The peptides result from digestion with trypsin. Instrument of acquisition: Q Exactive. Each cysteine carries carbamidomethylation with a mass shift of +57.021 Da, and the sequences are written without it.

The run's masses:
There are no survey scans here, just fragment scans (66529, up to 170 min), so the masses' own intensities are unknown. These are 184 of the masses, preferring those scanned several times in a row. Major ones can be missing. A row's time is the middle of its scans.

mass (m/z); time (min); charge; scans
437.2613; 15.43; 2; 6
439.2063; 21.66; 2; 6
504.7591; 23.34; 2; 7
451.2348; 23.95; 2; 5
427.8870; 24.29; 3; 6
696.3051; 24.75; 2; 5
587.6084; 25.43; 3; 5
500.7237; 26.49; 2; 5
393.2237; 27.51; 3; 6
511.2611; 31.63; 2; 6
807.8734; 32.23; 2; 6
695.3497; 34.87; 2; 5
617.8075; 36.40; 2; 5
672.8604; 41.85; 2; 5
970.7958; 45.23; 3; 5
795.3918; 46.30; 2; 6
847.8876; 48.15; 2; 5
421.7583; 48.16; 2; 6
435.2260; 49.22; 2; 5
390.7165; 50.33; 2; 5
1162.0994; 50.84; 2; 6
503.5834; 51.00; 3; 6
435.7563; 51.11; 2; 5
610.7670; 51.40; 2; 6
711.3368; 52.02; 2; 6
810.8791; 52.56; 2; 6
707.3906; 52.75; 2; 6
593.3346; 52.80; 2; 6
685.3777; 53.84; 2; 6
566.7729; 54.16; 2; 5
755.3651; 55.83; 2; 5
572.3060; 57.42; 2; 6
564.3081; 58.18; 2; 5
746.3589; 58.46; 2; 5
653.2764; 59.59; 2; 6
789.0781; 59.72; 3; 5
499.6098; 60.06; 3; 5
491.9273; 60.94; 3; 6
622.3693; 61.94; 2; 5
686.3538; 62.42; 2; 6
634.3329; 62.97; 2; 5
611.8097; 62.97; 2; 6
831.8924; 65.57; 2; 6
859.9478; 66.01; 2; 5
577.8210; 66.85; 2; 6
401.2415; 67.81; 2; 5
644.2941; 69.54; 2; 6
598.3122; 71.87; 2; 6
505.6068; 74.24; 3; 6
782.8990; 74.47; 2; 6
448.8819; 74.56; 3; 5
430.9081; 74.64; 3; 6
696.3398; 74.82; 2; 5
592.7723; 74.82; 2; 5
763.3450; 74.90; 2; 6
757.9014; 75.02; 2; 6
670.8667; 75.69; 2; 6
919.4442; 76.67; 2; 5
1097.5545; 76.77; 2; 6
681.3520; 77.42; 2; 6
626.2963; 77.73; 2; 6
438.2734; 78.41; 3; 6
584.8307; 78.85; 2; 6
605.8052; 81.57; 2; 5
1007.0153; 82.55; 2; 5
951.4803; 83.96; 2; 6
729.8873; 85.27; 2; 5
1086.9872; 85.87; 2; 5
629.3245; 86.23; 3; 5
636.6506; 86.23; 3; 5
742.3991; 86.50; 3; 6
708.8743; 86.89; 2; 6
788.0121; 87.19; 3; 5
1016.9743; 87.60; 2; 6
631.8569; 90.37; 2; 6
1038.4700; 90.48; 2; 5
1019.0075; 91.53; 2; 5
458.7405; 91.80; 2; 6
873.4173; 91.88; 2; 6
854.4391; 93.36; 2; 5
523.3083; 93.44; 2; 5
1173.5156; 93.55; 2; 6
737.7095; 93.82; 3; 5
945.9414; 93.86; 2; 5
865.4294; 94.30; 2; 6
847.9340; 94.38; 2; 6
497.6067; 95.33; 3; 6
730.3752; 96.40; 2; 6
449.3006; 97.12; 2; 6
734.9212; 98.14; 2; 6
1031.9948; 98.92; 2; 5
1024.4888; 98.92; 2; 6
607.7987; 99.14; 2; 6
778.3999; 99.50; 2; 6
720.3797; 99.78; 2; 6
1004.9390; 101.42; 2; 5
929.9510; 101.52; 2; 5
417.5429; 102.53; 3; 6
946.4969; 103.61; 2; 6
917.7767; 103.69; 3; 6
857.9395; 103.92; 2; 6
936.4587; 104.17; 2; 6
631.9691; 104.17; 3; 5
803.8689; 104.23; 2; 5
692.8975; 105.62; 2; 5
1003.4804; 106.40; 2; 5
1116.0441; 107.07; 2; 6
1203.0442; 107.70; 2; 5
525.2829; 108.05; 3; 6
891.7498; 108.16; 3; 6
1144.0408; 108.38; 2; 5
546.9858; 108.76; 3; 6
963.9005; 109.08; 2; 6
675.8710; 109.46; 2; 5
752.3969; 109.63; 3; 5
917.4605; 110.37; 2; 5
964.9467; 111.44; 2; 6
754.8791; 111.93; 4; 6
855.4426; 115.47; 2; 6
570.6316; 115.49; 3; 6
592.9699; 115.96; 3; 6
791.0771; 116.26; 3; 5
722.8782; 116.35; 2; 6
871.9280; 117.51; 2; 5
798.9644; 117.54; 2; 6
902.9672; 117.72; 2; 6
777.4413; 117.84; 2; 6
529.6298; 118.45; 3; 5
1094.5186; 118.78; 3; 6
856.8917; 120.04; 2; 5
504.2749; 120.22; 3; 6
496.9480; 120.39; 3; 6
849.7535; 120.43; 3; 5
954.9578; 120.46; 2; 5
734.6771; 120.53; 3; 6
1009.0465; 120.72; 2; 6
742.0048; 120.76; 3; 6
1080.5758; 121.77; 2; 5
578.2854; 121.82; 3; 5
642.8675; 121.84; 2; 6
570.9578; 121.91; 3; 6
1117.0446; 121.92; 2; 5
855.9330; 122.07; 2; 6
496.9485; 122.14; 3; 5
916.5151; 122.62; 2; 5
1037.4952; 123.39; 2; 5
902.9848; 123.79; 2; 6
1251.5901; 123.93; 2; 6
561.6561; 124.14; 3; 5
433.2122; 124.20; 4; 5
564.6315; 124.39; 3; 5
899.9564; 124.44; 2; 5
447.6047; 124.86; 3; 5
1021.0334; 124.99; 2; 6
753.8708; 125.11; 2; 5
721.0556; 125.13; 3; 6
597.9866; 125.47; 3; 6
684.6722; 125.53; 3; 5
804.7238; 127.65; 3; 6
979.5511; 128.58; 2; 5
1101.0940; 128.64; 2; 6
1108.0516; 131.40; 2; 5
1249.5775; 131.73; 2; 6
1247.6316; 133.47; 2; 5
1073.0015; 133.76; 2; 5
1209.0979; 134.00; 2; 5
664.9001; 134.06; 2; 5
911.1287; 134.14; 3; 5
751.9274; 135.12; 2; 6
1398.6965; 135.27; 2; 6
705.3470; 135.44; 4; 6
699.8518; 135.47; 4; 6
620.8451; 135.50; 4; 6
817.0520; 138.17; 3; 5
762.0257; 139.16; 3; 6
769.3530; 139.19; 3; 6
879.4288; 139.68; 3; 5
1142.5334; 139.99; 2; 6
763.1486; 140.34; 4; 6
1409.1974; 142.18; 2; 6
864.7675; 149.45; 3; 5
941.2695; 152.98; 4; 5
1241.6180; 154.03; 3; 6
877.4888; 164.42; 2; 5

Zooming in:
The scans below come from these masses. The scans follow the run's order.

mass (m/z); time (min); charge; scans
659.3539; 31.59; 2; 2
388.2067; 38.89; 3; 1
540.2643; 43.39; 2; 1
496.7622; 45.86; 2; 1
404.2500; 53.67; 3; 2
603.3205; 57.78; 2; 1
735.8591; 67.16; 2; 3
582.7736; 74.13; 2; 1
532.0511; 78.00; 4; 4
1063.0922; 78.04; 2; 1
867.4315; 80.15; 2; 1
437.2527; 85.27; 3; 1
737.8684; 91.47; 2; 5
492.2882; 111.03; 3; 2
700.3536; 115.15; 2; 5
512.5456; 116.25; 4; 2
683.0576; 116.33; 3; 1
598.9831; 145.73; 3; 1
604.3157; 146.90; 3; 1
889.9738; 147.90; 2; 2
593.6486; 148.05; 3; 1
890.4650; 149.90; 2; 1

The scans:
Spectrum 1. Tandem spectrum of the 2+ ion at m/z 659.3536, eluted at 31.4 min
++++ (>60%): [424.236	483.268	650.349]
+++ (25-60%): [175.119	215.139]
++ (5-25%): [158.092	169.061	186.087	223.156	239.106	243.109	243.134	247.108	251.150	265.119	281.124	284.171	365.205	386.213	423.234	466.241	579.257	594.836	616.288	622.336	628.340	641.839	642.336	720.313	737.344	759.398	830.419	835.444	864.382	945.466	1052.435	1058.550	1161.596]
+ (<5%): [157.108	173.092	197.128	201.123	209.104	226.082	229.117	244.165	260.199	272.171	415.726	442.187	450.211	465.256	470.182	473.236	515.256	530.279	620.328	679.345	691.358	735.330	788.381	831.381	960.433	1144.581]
Possible peptides: {"EILDAHRPPGGR": "99%"}
Annotated peaks:
- y1-H2O, 157.108
- y1-NH3, 158.092
- y1, 175.119
- internal LD-CO, 201.123
- internal AH, 209.104
- a2, 215.139
- internal LD, 229.117
- b2, 243.134
- internal AHR, 365.205
- y4, 386.213
- y8-NH3^2, 415.726
- y8^2, 424.236
- y5-NH3, 466.241
- y9-NH3^2, 473.236
- y5, 483.268
- y11^2, 594.836
- y6-NH3, 622.336
- p-H2O^2, 650.349
- b6, 679.345
- y7-NH3, 759.398
- b7, 835.444
- y9-NH3, 945.466
- y10-NH3, 1058.550

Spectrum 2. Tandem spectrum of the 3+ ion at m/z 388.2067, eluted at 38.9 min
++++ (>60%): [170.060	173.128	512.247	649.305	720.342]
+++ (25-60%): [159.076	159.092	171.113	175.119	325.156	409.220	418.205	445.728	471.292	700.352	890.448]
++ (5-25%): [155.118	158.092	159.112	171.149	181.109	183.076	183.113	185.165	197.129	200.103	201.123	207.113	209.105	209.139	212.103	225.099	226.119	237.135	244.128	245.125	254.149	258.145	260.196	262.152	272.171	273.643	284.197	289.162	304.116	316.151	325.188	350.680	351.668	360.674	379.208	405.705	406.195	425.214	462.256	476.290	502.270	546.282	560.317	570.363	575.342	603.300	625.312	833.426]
Possible peptides: unidentified

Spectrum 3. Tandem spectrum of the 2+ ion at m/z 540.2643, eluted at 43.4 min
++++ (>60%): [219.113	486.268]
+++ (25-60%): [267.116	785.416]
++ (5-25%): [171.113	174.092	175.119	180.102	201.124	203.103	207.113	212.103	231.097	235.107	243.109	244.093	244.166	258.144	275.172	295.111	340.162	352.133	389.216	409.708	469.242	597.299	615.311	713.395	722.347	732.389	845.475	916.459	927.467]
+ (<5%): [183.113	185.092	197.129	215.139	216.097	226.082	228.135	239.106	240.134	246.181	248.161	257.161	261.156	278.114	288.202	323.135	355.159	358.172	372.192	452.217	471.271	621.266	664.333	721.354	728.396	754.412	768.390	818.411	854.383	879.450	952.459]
Possible peptides: {"YMGLEPNQK": "99%"}
Annotated peaks:
- internal GL, 171.113
- internal PN, 212.103
- internal NQ, 243.109
- y2-H2O, 257.161
- y2-NH3, 258.144
- a2, 267.116
- y2, 275.172
- b2, 295.111
- internal PNQ, 340.162
- b3, 352.133
- y3-NH3, 372.192
- y3, 389.216
- y4-NH3, 469.242
- y4, 486.268
- y5-H2O, 597.299
- y5, 615.311
- y6, 728.396
- y7-NH3, 768.390
- y7, 785.416
- y8, 916.459

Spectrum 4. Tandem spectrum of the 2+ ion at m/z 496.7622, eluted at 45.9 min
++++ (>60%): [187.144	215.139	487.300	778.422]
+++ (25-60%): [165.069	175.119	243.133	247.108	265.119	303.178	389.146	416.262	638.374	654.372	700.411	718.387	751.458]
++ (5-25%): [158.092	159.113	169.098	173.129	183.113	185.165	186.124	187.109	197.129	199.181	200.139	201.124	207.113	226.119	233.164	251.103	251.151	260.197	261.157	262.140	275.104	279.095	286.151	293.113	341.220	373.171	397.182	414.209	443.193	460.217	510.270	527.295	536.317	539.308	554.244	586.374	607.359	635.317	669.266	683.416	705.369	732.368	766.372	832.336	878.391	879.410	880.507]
Possible peptides: {"EYNVALGAR": "99%"}
Annotated peaks:
- y1-NH3, 158.092
- y1, 175.119
- a2, 265.119
- b2-H2O, 275.104
- y3-NH3, 286.151
- b2, 293.113
- y3, 303.178
- internal VALG, 341.220
- b3-H2O, 389.146
- y4, 416.262
- y5, 487.300
- y7, 700.411

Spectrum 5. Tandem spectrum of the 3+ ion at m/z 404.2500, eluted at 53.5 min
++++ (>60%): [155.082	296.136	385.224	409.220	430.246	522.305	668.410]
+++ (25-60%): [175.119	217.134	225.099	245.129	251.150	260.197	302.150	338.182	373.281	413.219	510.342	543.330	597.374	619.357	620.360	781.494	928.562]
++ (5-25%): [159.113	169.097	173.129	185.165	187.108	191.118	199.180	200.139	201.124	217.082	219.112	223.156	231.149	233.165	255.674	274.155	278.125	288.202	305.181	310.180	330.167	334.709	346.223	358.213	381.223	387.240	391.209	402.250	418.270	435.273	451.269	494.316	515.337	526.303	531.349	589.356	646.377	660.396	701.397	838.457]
Possible peptides: {"EKSRLSHLIK": "90%"}
Annotated peaks:
- y4^2, 255.674
- y2, 260.197
- y3, 373.281
- y4, 510.342
- y5, 597.374
- b6, 701.397
- b7, 838.457

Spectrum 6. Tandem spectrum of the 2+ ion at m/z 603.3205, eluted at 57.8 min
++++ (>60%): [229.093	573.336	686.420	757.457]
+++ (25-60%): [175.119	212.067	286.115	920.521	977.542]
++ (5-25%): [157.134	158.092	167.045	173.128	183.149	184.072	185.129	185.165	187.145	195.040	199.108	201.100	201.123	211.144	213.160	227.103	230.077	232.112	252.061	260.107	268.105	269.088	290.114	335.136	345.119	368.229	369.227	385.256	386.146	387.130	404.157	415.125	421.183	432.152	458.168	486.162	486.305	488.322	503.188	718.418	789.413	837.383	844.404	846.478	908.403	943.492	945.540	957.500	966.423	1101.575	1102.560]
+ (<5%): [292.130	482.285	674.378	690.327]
Possible peptides: {"NNGYAISTPIR": "99%"}
Annotated peaks:
- internal AI-CO, 157.134
- y1-NH3, 158.092
- internal IS-CO, 173.128
- y1, 175.119
- internal PI-CO, 183.149
- internal AI, 185.129
- internal TP, 199.108
- a2, 201.100
- internal IS, 201.123
- internal PI, 211.144
- b2-NH3, 212.067
- b2, 229.093
- b3-H2O, 268.105
- b3-NH3, 269.088
- b3, 286.115
- internal GYA, 292.130
- internal NGY, 335.136
- y3-NH3, 368.229
- y3, 385.256
- b4-NH3, 432.152
- y4, 486.305
- b5-NH3, 503.188
- y5, 573.336
- y6, 686.420
- y7, 757.457
- y8, 920.521
- y9, 977.542

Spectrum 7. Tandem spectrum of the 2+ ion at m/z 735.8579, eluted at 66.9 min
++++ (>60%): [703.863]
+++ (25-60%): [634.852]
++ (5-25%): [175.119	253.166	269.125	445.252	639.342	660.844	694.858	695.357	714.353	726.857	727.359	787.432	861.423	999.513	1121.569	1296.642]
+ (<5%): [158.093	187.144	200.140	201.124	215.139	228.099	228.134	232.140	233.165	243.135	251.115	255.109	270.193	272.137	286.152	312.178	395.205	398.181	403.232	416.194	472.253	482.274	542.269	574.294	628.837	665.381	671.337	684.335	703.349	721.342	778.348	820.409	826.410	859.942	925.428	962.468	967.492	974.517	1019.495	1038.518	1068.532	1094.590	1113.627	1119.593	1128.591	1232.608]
Possible peptides: {"ERFLFGM[Oxidation]EGVNR": "90%"}
Annotated peaks:
- y1-NH3, 158.093
- y1, 175.119
- b2-NH3, 269.125
- y2-NH3, 272.137
- b2, 286.152
- b3-NH3, 416.194
- y4, 445.252
- y5, 574.294
- y11-CH4SO^2, 639.342
- y11^2, 671.337
- p-CH4SO^2, 703.863
- y7-CH4SO, 714.353
- y6, 721.342
- p-H2O^2, 726.857
- p-NH3^2, 727.359
- y7, 778.348
- y8-CH4SO, 861.423
- y8, 925.428
- b8-CH4SO, 962.468
- b9-CH4SO, 1019.495
- y9, 1038.518
- y10-CH4SO, 1121.569
- b11-CH4SO, 1232.608

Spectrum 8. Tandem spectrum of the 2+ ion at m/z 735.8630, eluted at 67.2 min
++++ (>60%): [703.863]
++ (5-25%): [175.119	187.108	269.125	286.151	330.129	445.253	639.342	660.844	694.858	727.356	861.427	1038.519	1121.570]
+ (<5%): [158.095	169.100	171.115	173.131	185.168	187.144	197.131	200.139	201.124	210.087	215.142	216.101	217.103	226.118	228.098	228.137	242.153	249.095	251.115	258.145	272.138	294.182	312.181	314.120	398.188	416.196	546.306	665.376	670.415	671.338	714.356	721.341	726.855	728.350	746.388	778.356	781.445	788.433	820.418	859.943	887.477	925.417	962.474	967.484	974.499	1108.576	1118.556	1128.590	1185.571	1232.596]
Same precursor as scan 7 and at about the same time. Shared peaks include scan 7's b2, y1, y4, y6, y7, y8, y9 and y11^2.
Possible peptides: {"ERFLFGM[Oxidation]EGVNR": "99%"}
Annotated peaks:
- y1-NH3, 158.095
- y1, 175.119
- b2-NH3, 269.125
- y2-NH3, 272.138
- b2, 286.151
- b3-NH3, 416.196
- y4, 445.253
- b4, 546.306
- y11-CH4SO^2, 639.342
- y11^2, 671.338
- p-CH4SO^2, 703.863
- y7-CH4SO, 714.356
- y6, 721.341
- p-H2O^2, 726.855
- p-NH3^2, 727.356
- y7, 778.356
- y8-CH4SO, 861.427
- y8, 925.417
- b8-CH4SO, 962.474
- y9, 1038.519
- y10-CH4SO, 1121.570
- y10, 1185.571

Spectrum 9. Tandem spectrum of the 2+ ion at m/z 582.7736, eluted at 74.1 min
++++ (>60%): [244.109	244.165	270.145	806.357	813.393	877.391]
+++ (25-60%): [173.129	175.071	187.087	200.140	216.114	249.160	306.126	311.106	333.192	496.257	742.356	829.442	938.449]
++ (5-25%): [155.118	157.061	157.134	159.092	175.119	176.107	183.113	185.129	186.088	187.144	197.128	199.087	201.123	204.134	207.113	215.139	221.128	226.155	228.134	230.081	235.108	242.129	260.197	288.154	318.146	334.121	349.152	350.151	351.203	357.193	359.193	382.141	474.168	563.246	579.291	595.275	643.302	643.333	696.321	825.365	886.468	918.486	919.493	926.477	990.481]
Possible peptides: {"SSLAYM[Oxidation]YWK": "99%"}
Annotated peaks:
- b2-H2O, 157.061
- imm W, 159.092
- b2, 175.071
- b3-H2O, 270.145
- b3, 288.154
- y2, 333.192
- b4, 359.193
- internal AYM[Oxidation], 382.141
- internal YM[Oxidation]Y, 474.168
- y3, 496.257
- y4-CH4SO, 579.291
- y4, 643.302
- y5-CH4SO, 742.356
- y5, 806.357
- y6-CH4SO, 813.393
- y6, 877.391
- y7-CH4SO, 926.477
- y7, 990.481

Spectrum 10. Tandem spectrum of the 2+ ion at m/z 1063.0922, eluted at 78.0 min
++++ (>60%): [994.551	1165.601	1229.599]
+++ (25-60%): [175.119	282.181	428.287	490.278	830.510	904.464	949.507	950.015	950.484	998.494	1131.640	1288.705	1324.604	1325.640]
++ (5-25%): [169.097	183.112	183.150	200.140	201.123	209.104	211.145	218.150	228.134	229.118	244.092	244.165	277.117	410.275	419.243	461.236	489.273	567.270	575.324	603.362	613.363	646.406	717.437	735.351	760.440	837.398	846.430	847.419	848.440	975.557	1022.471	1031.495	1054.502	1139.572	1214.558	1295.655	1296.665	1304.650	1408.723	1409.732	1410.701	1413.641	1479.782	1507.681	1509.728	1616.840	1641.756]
Possible peptides: {"VKPIAHAIWDPHFGQPAIK": "95%"}
Annotated peaks:
- b2-NH3, 211.145
- internal PIA, 282.181
- y4-H2O, 410.275
- internal PIAH, 419.243
- y4, 428.287
- y9-NH3^2, 489.273
- internal PIAHA, 490.278
- internal PHFGQ, 567.270
- internal PIAHAI, 603.362
- y6, 613.363
- b6, 646.406
- b7, 717.437
- y7, 760.440
- b8, 830.510
- y17^2, 949.507
- y17^2 isotope, 950.015
- y9, 994.551
- b10, 1131.640
- y11, 1295.655
- y11 isotope, 1296.665
- y12, 1408.723
- y13, 1479.782
- y14, 1616.840

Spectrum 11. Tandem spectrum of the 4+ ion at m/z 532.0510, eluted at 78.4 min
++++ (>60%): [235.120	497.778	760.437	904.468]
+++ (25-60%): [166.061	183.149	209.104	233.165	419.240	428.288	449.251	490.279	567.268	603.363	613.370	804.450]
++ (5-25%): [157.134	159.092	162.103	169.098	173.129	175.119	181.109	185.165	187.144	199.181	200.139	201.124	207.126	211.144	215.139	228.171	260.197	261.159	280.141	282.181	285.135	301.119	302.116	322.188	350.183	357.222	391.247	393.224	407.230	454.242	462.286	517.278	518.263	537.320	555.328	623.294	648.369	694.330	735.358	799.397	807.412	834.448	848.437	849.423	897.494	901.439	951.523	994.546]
The same neutral mass as scan 10, at another charge and at about the same time. The peaks in common include that scan's y4, y6, y7 and y9.
Possible peptides: {"VKPIAHAIWDPHFGQPAIK": "90%"}
Annotated peaks:
- imm W, 159.092
- b2-NH3, 211.144
- b2, 228.171
- y2, 260.197
- internal AHA, 280.141
- internal PIA, 282.181
- internal IAH, 322.188
- internal IAHA, 393.224
- internal PIAH, 419.240
- y4, 428.288
- y8^2, 449.251
- internal PIAHA, 490.279
- y9^2, 497.778
- internal PHFGQ, 567.268
- internal PIAHAI, 603.363
- y6, 613.370
- y7, 760.437
- y8, 897.494
- y9, 994.546

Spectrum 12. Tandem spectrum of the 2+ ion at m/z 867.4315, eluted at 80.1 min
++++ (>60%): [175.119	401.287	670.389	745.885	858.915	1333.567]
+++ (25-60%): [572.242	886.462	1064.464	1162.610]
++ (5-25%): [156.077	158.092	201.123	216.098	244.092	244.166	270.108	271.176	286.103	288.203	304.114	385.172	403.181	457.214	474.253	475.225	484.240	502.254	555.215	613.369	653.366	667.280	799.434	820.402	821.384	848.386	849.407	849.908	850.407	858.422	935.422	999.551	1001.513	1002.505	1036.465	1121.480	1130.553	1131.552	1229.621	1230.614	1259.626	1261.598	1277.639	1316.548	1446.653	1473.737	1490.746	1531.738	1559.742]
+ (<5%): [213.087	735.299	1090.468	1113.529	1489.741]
Possible peptides: {"NEGRDYLSQ[Deamidated]GPDILR": "99%"}
Annotated peaks:
- y1-NH3, 158.092
- y1, 175.119
- internal LS, 201.123
- internal PD, 213.087
- a2, 216.098
- b2, 244.092
- internal GPD, 270.108
- y2-NH3, 271.176
- y2, 288.203
- y3, 401.287
- b4, 457.214
- b5-NH3, 555.215
- b5, 572.242
- y5, 613.369
- y6-NH3, 653.366
- b12^2, 667.280
- y6, 670.389
- b6, 735.299
- y13^2, 745.885
- y7, 799.434
- b7, 848.386
- p-H2O^2, 858.422
- p-NH3^2, 858.915
- y8, 886.462
- b8, 935.422
- y9, 999.551
- a9, 1036.465
- b9, 1064.464
- b10, 1121.480
- y10, 1162.610
- y11-H2O, 1259.626
- y11, 1277.639
- b12-NH3, 1316.548
- b12, 1333.567
- b13, 1446.653
- y13-NH3, 1473.737
- a14, 1531.738
- b14, 1559.742

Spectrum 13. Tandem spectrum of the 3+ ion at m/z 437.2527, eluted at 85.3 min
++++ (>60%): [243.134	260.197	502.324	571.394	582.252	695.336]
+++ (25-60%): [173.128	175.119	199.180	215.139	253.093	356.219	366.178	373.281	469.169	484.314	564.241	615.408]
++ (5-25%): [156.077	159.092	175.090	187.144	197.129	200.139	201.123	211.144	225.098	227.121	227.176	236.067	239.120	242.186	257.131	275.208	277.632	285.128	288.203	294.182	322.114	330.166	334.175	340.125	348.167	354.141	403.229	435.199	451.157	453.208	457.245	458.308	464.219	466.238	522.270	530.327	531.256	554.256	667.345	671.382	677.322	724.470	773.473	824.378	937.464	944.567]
Possible peptides: {"LSISFM[Oxidation]LELLK": "99%"}
Annotated peaks:
- a2, 173.128
- y3^2, 187.144
- b2, 201.123
- y2-H2O, 242.186
- y2, 260.197
- internal LEL, 356.219
- y3, 373.281
- y4-H2O, 484.314
- y4, 502.324
- y5, 615.408
- b8, 937.464

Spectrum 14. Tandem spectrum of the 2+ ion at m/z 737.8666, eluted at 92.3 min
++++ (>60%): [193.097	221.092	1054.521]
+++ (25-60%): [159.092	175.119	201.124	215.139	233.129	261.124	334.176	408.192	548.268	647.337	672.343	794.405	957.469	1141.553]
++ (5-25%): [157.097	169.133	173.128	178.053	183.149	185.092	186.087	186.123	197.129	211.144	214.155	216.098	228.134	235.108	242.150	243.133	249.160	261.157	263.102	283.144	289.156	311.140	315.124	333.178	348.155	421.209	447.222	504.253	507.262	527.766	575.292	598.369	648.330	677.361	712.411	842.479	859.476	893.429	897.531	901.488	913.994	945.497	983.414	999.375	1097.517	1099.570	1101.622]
Possible peptides: {"GYLSPYFVTNADK": "99%"}
Annotated peaks:
- internal SP-CO, 157.097
- internal LS-CO, 173.128
- internal SP, 185.092
- internal NA, 186.087
- a2, 193.097
- internal LS, 201.124
- internal TN, 216.098
- b2, 221.092
- internal PY-CO, 233.129
- internal PY, 261.124
- internal YF-CO, 283.144
- internal YF, 311.140
- y3, 333.178
- b3, 334.176
- internal SPY, 348.155
- internal PYF, 408.192
- b4, 421.209
- y4, 447.222
- internal PYFV, 507.262
- y9^2, 527.766
- y5, 548.268
- y6, 647.337
- y7, 794.405
- y8, 957.469
- y9, 1054.521
- y10, 1141.553

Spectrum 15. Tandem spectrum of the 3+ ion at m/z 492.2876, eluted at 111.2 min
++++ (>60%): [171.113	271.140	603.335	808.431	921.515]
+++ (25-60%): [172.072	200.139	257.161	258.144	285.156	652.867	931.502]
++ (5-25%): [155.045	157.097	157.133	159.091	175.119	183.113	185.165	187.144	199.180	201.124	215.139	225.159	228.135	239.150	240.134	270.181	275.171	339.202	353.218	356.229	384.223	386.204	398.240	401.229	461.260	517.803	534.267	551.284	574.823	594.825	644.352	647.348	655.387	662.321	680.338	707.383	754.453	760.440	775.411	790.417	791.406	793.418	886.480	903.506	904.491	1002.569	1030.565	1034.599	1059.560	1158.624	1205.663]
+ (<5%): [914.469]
Possible peptides: {"GLVGNIITRFEQK": "99%"}
Annotated peaks:
- internal VG, 157.097
- b2, 171.113
- internal GN, 172.072
- internal IT-CO, 187.144
- internal NI-CO, 200.139
- internal IT, 215.139
- internal NI, 228.135
- y2-H2O, 257.161
- y2-NH3, 258.144
- b3, 270.181
- internal VGN, 271.140
- y2, 275.171
- internal GNI, 285.156
- internal LVGN, 384.223
- y3-H2O, 386.204
- internal GNII, 398.240
- y7^2, 461.260
- y8^2, 517.803
- internal TRFE, 534.267
- y4, 551.284
- y9^2, 574.823
- y10-NH3^2, 594.825
- y10^2, 603.335
- y11-NH3^2, 644.352
- y11^2, 652.867
- y5, 707.383
- y6-H2O, 790.417
- y6-NH3, 791.406
- y6, 808.431
- y7-H2O, 903.506
- y7-NH3, 904.491
- y7, 921.515
- y8, 1034.599
- y10, 1205.663

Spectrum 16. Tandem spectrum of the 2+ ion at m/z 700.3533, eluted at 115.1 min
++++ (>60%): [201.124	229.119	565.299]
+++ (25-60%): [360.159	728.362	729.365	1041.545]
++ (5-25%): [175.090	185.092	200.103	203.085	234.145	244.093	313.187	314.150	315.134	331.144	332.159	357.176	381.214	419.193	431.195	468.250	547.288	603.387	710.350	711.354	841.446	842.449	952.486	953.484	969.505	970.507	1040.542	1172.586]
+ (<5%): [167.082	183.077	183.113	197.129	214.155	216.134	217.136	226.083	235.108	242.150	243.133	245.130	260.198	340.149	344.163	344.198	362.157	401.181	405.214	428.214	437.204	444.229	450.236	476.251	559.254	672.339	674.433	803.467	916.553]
Possible peptides: {"DLMAQLYPSFSK": "99%"}
Annotated peaks:
- internal PS-H2O, 167.082
- internal MA-CO, 175.090
- internal PS, 185.092
- internal AQ, 200.103
- a2, 201.124
- internal MA, 203.085
- internal QL-CO, 214.155
- y2-H2O, 216.134
- internal LM-CO, 217.136
- b2, 229.119
- y2, 234.145
- internal SF, 235.108
- internal QL, 242.150
- internal LM, 245.130
- internal AQL, 313.187
- internal PSF-H2O, 314.150
- internal MAQ, 331.144
- internal PSF, 332.159
- b3, 360.159
- y3, 381.214
- internal QLY, 405.214
- internal PSFS, 419.193
- b4, 431.195
- internal LMAQ, 444.229
- y4-H2O, 450.236
- y4, 468.250
- y8-H2O^2, 476.251
- y5-H2O, 547.288
- b5, 559.254
- y5, 565.299
- b6, 672.339
- y6-H2O, 710.350
- y6, 728.362
- y7, 841.446
- y8-NH3, 952.486
- y8, 969.505
- y9, 1040.542

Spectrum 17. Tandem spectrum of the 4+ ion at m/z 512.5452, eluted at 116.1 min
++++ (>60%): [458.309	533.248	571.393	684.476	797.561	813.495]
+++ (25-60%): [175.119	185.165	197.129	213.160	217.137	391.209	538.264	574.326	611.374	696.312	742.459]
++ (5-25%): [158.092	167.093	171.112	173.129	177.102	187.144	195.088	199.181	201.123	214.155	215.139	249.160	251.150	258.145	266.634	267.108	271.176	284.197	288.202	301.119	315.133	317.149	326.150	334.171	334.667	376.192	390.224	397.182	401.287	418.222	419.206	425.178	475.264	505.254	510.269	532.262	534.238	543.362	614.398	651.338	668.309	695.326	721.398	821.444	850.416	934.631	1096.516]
Possible peptides: {"QLGHNYIGTEHLLLGLIR": "99%"}
Annotated peaks:
- y1-NH3, 158.092
- internal GH-CO, 167.093
- internal LG, 171.112
- y1, 175.119
- internal GH, 195.088
- a2, 214.155
- internal HL, 251.150
- b5-H2O^2, 266.634
- internal EH, 267.108
- a3, 271.176
- internal LLG, 284.197
- y2, 288.202
- y3, 401.287
- b4-H2O, 418.222
- b4-NH3, 419.206
- internal GTEH, 425.178
- y4, 458.309
- b5-H2O, 532.262
- b5-NH3, 533.248
- y5, 571.393
- y11^2, 611.374
- y6, 684.476
- b6-H2O, 695.326
- b6-NH3, 696.312
- y7, 797.561
- b10-NH3, 1096.516

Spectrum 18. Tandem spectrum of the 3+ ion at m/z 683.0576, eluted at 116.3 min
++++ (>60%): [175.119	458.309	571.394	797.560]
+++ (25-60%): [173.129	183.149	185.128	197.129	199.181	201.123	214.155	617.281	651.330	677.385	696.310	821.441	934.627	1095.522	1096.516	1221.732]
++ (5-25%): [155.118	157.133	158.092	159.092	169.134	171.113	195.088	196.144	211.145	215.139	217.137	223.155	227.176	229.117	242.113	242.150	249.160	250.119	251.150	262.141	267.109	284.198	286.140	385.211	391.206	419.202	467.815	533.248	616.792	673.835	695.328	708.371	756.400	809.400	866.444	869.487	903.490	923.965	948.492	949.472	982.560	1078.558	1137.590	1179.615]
Same neutral mass as scan 17, in a different charge state and at about the same time. Shared peaks include that scan's y1, y4, y5 and y7.
Possible peptides: {"QLGHNYIGTEHLLLGLIR": "90%"}
Annotated peaks:
- y1-NH3, 158.092
- internal LG, 171.113
- y1, 175.119
- internal GH, 195.088
- internal LL-CO, 199.181
- a2, 214.155
- internal HL-CO, 223.155
- internal LL, 227.176
- b2, 242.150
- internal HL, 251.150
- internal EH, 267.109
- internal LLG, 284.198
- b4-NH3, 419.202
- y4, 458.309
- y8^2, 467.815
- b5-NH3, 533.248
- y5, 571.394
- b11-H2O^2, 616.792
- b11-NH3^2, 617.281
- b12-NH3^2, 673.835
- p-NH3^3, 677.385
- b6-H2O, 695.328
- b6-NH3, 696.310
- y7, 797.560
- b7-NH3, 809.400
- y8, 934.627
- b10-H2O, 1095.522
- b10-NH3, 1096.516
- y11, 1221.732

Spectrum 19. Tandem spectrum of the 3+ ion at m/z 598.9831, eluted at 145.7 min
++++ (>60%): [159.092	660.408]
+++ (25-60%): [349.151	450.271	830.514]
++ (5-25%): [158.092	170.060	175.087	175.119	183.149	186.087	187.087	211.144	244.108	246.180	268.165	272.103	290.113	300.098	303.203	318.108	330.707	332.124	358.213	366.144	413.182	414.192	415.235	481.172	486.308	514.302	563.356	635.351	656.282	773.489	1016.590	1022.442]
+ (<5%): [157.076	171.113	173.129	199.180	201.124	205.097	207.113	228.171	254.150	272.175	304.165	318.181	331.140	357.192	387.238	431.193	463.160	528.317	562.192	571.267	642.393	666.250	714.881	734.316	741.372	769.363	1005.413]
Possible peptides: {"NAYW[Oxidation]DLWGLPLFGVK": "75%", "another sequence or form": "25%"}
Annotated peaks:
- a2, 158.092
- imm W, 159.092
- internal GL, 171.113
- internal LP-CO, 183.149
- b2, 186.087
- internal FG, 205.097
- internal LP, 211.144
- y2-H2O, 228.171
- internal WG, 244.108
- y2, 246.180
- internal GLP, 268.165
- internal W[Oxidation]D-CO, 290.113
- y3, 303.203
- internal FGV, 304.165
- internal W[Oxidation]D, 318.108
- internal LFG, 318.181
- y6^2, 330.707
- b3-H2O, 331.140
- b3-NH3, 332.124
- b3, 349.151
- internal LWG, 357.192
- internal PLF, 358.213
- internal YW[Oxidation], 366.144
- internal PLFG, 415.235
- internal W[Oxidation]DL, 431.193
- y4, 450.271
- internal YW[Oxidation]D, 481.172
- internal PLFGV, 514.302
- y5, 563.356
- y6, 660.408
- b5, 666.250
- y12-H2O^2, 714.881
- y7, 773.489
- y8, 830.514
- b8-NH3, 1005.413
- y9, 1016.590
- b8, 1022.442

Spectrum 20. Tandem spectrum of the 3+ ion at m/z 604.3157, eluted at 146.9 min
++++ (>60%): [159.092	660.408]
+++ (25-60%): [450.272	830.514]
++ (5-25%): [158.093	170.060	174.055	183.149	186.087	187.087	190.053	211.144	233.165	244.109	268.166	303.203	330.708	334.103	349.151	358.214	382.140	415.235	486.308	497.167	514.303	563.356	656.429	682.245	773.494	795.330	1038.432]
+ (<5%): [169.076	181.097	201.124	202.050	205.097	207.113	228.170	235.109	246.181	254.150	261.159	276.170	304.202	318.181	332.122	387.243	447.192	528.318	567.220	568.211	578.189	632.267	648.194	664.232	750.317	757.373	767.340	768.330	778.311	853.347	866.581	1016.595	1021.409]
Possible peptides: {"NAYW[Dioxidation]DLWGLPLFGVK": "90%"}
Annotated peaks:
- a2, 158.093
- imm W, 159.092
- internal LP-CO, 183.149
- b2, 186.087
- internal FG, 205.097
- internal AY-CO, 207.113
- internal LP, 211.144
- y2-H2O, 228.170
- internal LF-CO, 233.165
- internal AY, 235.109
- internal WG, 244.109
- y2, 246.181
- internal LF, 261.159
- internal GLP, 268.166
- y3, 303.203
- internal LFG, 318.181
- y6^2, 330.708
- b3-NH3, 332.122
- internal W[Dioxidation]D, 334.103
- b3, 349.151
- internal PLF, 358.214
- internal YW[Dioxidation], 382.140
- internal PLFG, 415.235
- y4, 450.272
- internal YW[Dioxidation]D, 497.167
- internal PLFGV, 514.303
- y5, 563.356
- b4, 567.220
- y6, 660.408
- b5-H2O, 664.232
- b5, 682.245
- a6, 767.340
- y7, 773.494
- b6-NH3, 778.311
- b6, 795.330
- y8, 830.514
- y9, 1016.595
- b8-NH3, 1021.409
- b8, 1038.432

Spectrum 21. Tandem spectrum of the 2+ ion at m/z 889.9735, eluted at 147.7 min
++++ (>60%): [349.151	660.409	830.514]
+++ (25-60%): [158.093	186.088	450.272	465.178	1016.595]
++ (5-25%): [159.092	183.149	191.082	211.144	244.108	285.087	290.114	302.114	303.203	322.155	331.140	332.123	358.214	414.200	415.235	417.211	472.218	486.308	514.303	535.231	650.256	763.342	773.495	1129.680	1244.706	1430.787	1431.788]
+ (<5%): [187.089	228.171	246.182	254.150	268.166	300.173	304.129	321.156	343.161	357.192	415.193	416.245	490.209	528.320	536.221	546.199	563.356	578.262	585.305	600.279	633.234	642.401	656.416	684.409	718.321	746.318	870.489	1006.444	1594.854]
Compared with scan 20, this peptide measures about 31.99 Da lighter. The peaks in common include that scan's y2, y3, y4, y5, y6, y7, y8 and y9. Moved by the same mass: scan 20's b4 to 535.231, b5 to 650.256, b6 to 763.342, b8 to 1006.444.
Possible peptides: {"NAYWDLWGLPLFGVK": "99%"}
Annotated peaks:
- a2, 158.093
- imm W, 159.092
- internal LP-CO, 183.149
- b2, 186.088
- b2 isotope, 187.089
- internal LP, 211.144
- y2-H2O, 228.171
- internal WG, 244.108
- y2, 246.182
- internal GLP, 268.166
- internal LW, 300.173
- internal WD, 302.114
- y3, 303.203
- a3, 321.156
- b3-H2O, 331.140
- b3-NH3, 332.123
- b3, 349.151
- internal LWG, 357.192
- internal PLF, 358.214
- internal PLFG, 415.235
- y4, 450.272
- internal YWD, 465.178
- internal DLWG, 472.218
- internal PLFGV, 514.303
- b4, 535.231
- y5, 563.356
- internal YWDL, 578.262
- b5-NH3, 633.234
- b5, 650.256
- y6, 660.409
- b6-NH3, 746.318
- b6, 763.342
- y7, 773.495
- y8, 830.514
- b8, 1006.444
- y9, 1016.595
- y10, 1129.680
- y11, 1244.706
- y12, 1430.787
- y12 isotope, 1431.788

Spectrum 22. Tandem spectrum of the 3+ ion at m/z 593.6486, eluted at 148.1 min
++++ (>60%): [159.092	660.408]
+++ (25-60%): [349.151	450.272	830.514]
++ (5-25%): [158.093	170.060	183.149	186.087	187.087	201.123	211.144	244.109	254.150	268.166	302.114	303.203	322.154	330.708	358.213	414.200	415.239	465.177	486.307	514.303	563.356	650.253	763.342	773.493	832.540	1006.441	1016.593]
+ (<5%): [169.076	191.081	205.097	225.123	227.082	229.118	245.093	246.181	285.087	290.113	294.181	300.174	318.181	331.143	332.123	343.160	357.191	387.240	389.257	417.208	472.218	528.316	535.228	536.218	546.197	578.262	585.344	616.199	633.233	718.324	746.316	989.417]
Same neutral mass as scan 21, at another charge and at about the same time. Recurring here: that scan's y2, y3, y4, y5, y6, y7, y8 and y9.
Possible peptides: {"NAYWDLWGLPLFGVK": "99%"}
Annotated peaks:
- a2, 158.093
- imm W, 159.092
- internal LP-CO, 183.149
- b2, 186.087
- internal DL-CO, 201.123
- internal FG, 205.097
- internal LP, 211.144
- internal DL, 229.118
- internal WG, 244.109
- y2, 246.181
- internal GLP, 268.166
- internal WD, 302.114
- y3, 303.203
- internal LFG, 318.181
- y6^2, 330.708
- b3-H2O, 331.143
- b3-NH3, 332.123
- b3, 349.151
- internal LWG, 357.191
- internal PLF, 358.213
- y4, 450.272
- internal YWD, 465.177
- internal DLWG, 472.218
- internal PLFGV, 514.303
- b4, 535.228
- y5, 563.356
- internal YWDL, 578.262
- b5-NH3, 633.233
- b5, 650.253
- y6, 660.408
- b6-NH3, 746.316
- b6, 763.342
- y7, 773.493
- y8, 830.514
- b8-NH3, 989.417
- b8, 1006.441
- y9, 1016.593

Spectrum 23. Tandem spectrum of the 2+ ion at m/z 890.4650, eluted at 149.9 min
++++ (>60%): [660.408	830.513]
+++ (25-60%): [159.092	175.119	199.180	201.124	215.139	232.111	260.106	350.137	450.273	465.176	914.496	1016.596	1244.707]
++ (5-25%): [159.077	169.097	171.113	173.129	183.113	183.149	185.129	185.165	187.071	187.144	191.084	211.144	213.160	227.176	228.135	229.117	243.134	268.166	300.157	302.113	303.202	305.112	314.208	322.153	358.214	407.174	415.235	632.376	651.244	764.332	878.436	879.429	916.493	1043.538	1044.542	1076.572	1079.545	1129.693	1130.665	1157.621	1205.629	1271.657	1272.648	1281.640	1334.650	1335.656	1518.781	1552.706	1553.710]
Relative to scan 21, this peptide measures about 0.98 Da heavier. Recurring here: that scan's y3, y4, y6, y8, y9, y10 and y11. Moved by the same mass: that scan's b2 to 187.071, b3 to 350.137, b5 to 651.244, b6 to 764.332.
Possible peptides: {"N[Deamidated]AYWDLWGLPLFGVK": "98%"}
Annotated peaks:
- a2, 159.077
- imm W, 159.092
- b2, 187.071
- internal GLP, 268.166
- y3, 303.202
- b3, 350.137
- internal PLF, 358.214
- internal PLFG, 415.235
- y4, 450.273
- internal YWD, 465.176
- b5, 651.244
- y6, 660.408
- b6, 764.332
- y8, 830.513
- y9, 1016.596
- y10, 1129.693
- y11, 1244.707

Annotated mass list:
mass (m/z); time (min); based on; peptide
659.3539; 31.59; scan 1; EILDAHRPPGGR
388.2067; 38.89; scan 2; not assigned
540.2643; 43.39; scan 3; YMGLEPNQK
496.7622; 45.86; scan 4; EYNVALGAR
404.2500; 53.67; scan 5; EKSRLSHLIK
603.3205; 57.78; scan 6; NNGYAISTPIR
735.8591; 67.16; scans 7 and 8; ERFLFGM[Oxidation]EGVNR
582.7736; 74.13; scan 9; SSLAYM[Oxidation]YWK
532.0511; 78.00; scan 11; VKPIAHAIWDPHFGQPAIK
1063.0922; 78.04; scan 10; VKPIAHAIWDPHFGQPAIK
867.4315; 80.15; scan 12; NEGRDYLSQ[Deamidated]GPDILR
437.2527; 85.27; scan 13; LSISFM[Oxidation]LELLK
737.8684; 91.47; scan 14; GYLSPYFVTNADK
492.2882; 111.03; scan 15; GLVGNIITRFEQK
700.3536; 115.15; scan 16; DLMAQLYPSFSK
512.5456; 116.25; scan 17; QLGHNYIGTEHLLLGLIR
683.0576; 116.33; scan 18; QLGHNYIGTEHLLLGLIR
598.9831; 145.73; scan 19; NAYW[Oxidation]DLWGLPLFGVK (uncertain)
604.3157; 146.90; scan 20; NAYW[Dioxidation]DLWGLPLFGVK
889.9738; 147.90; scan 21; NAYWDLWGLPLFGVK
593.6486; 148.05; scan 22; NAYWDLWGLPLFGVK
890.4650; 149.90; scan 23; N[Deamidated]AYWDLWGLPLFGVK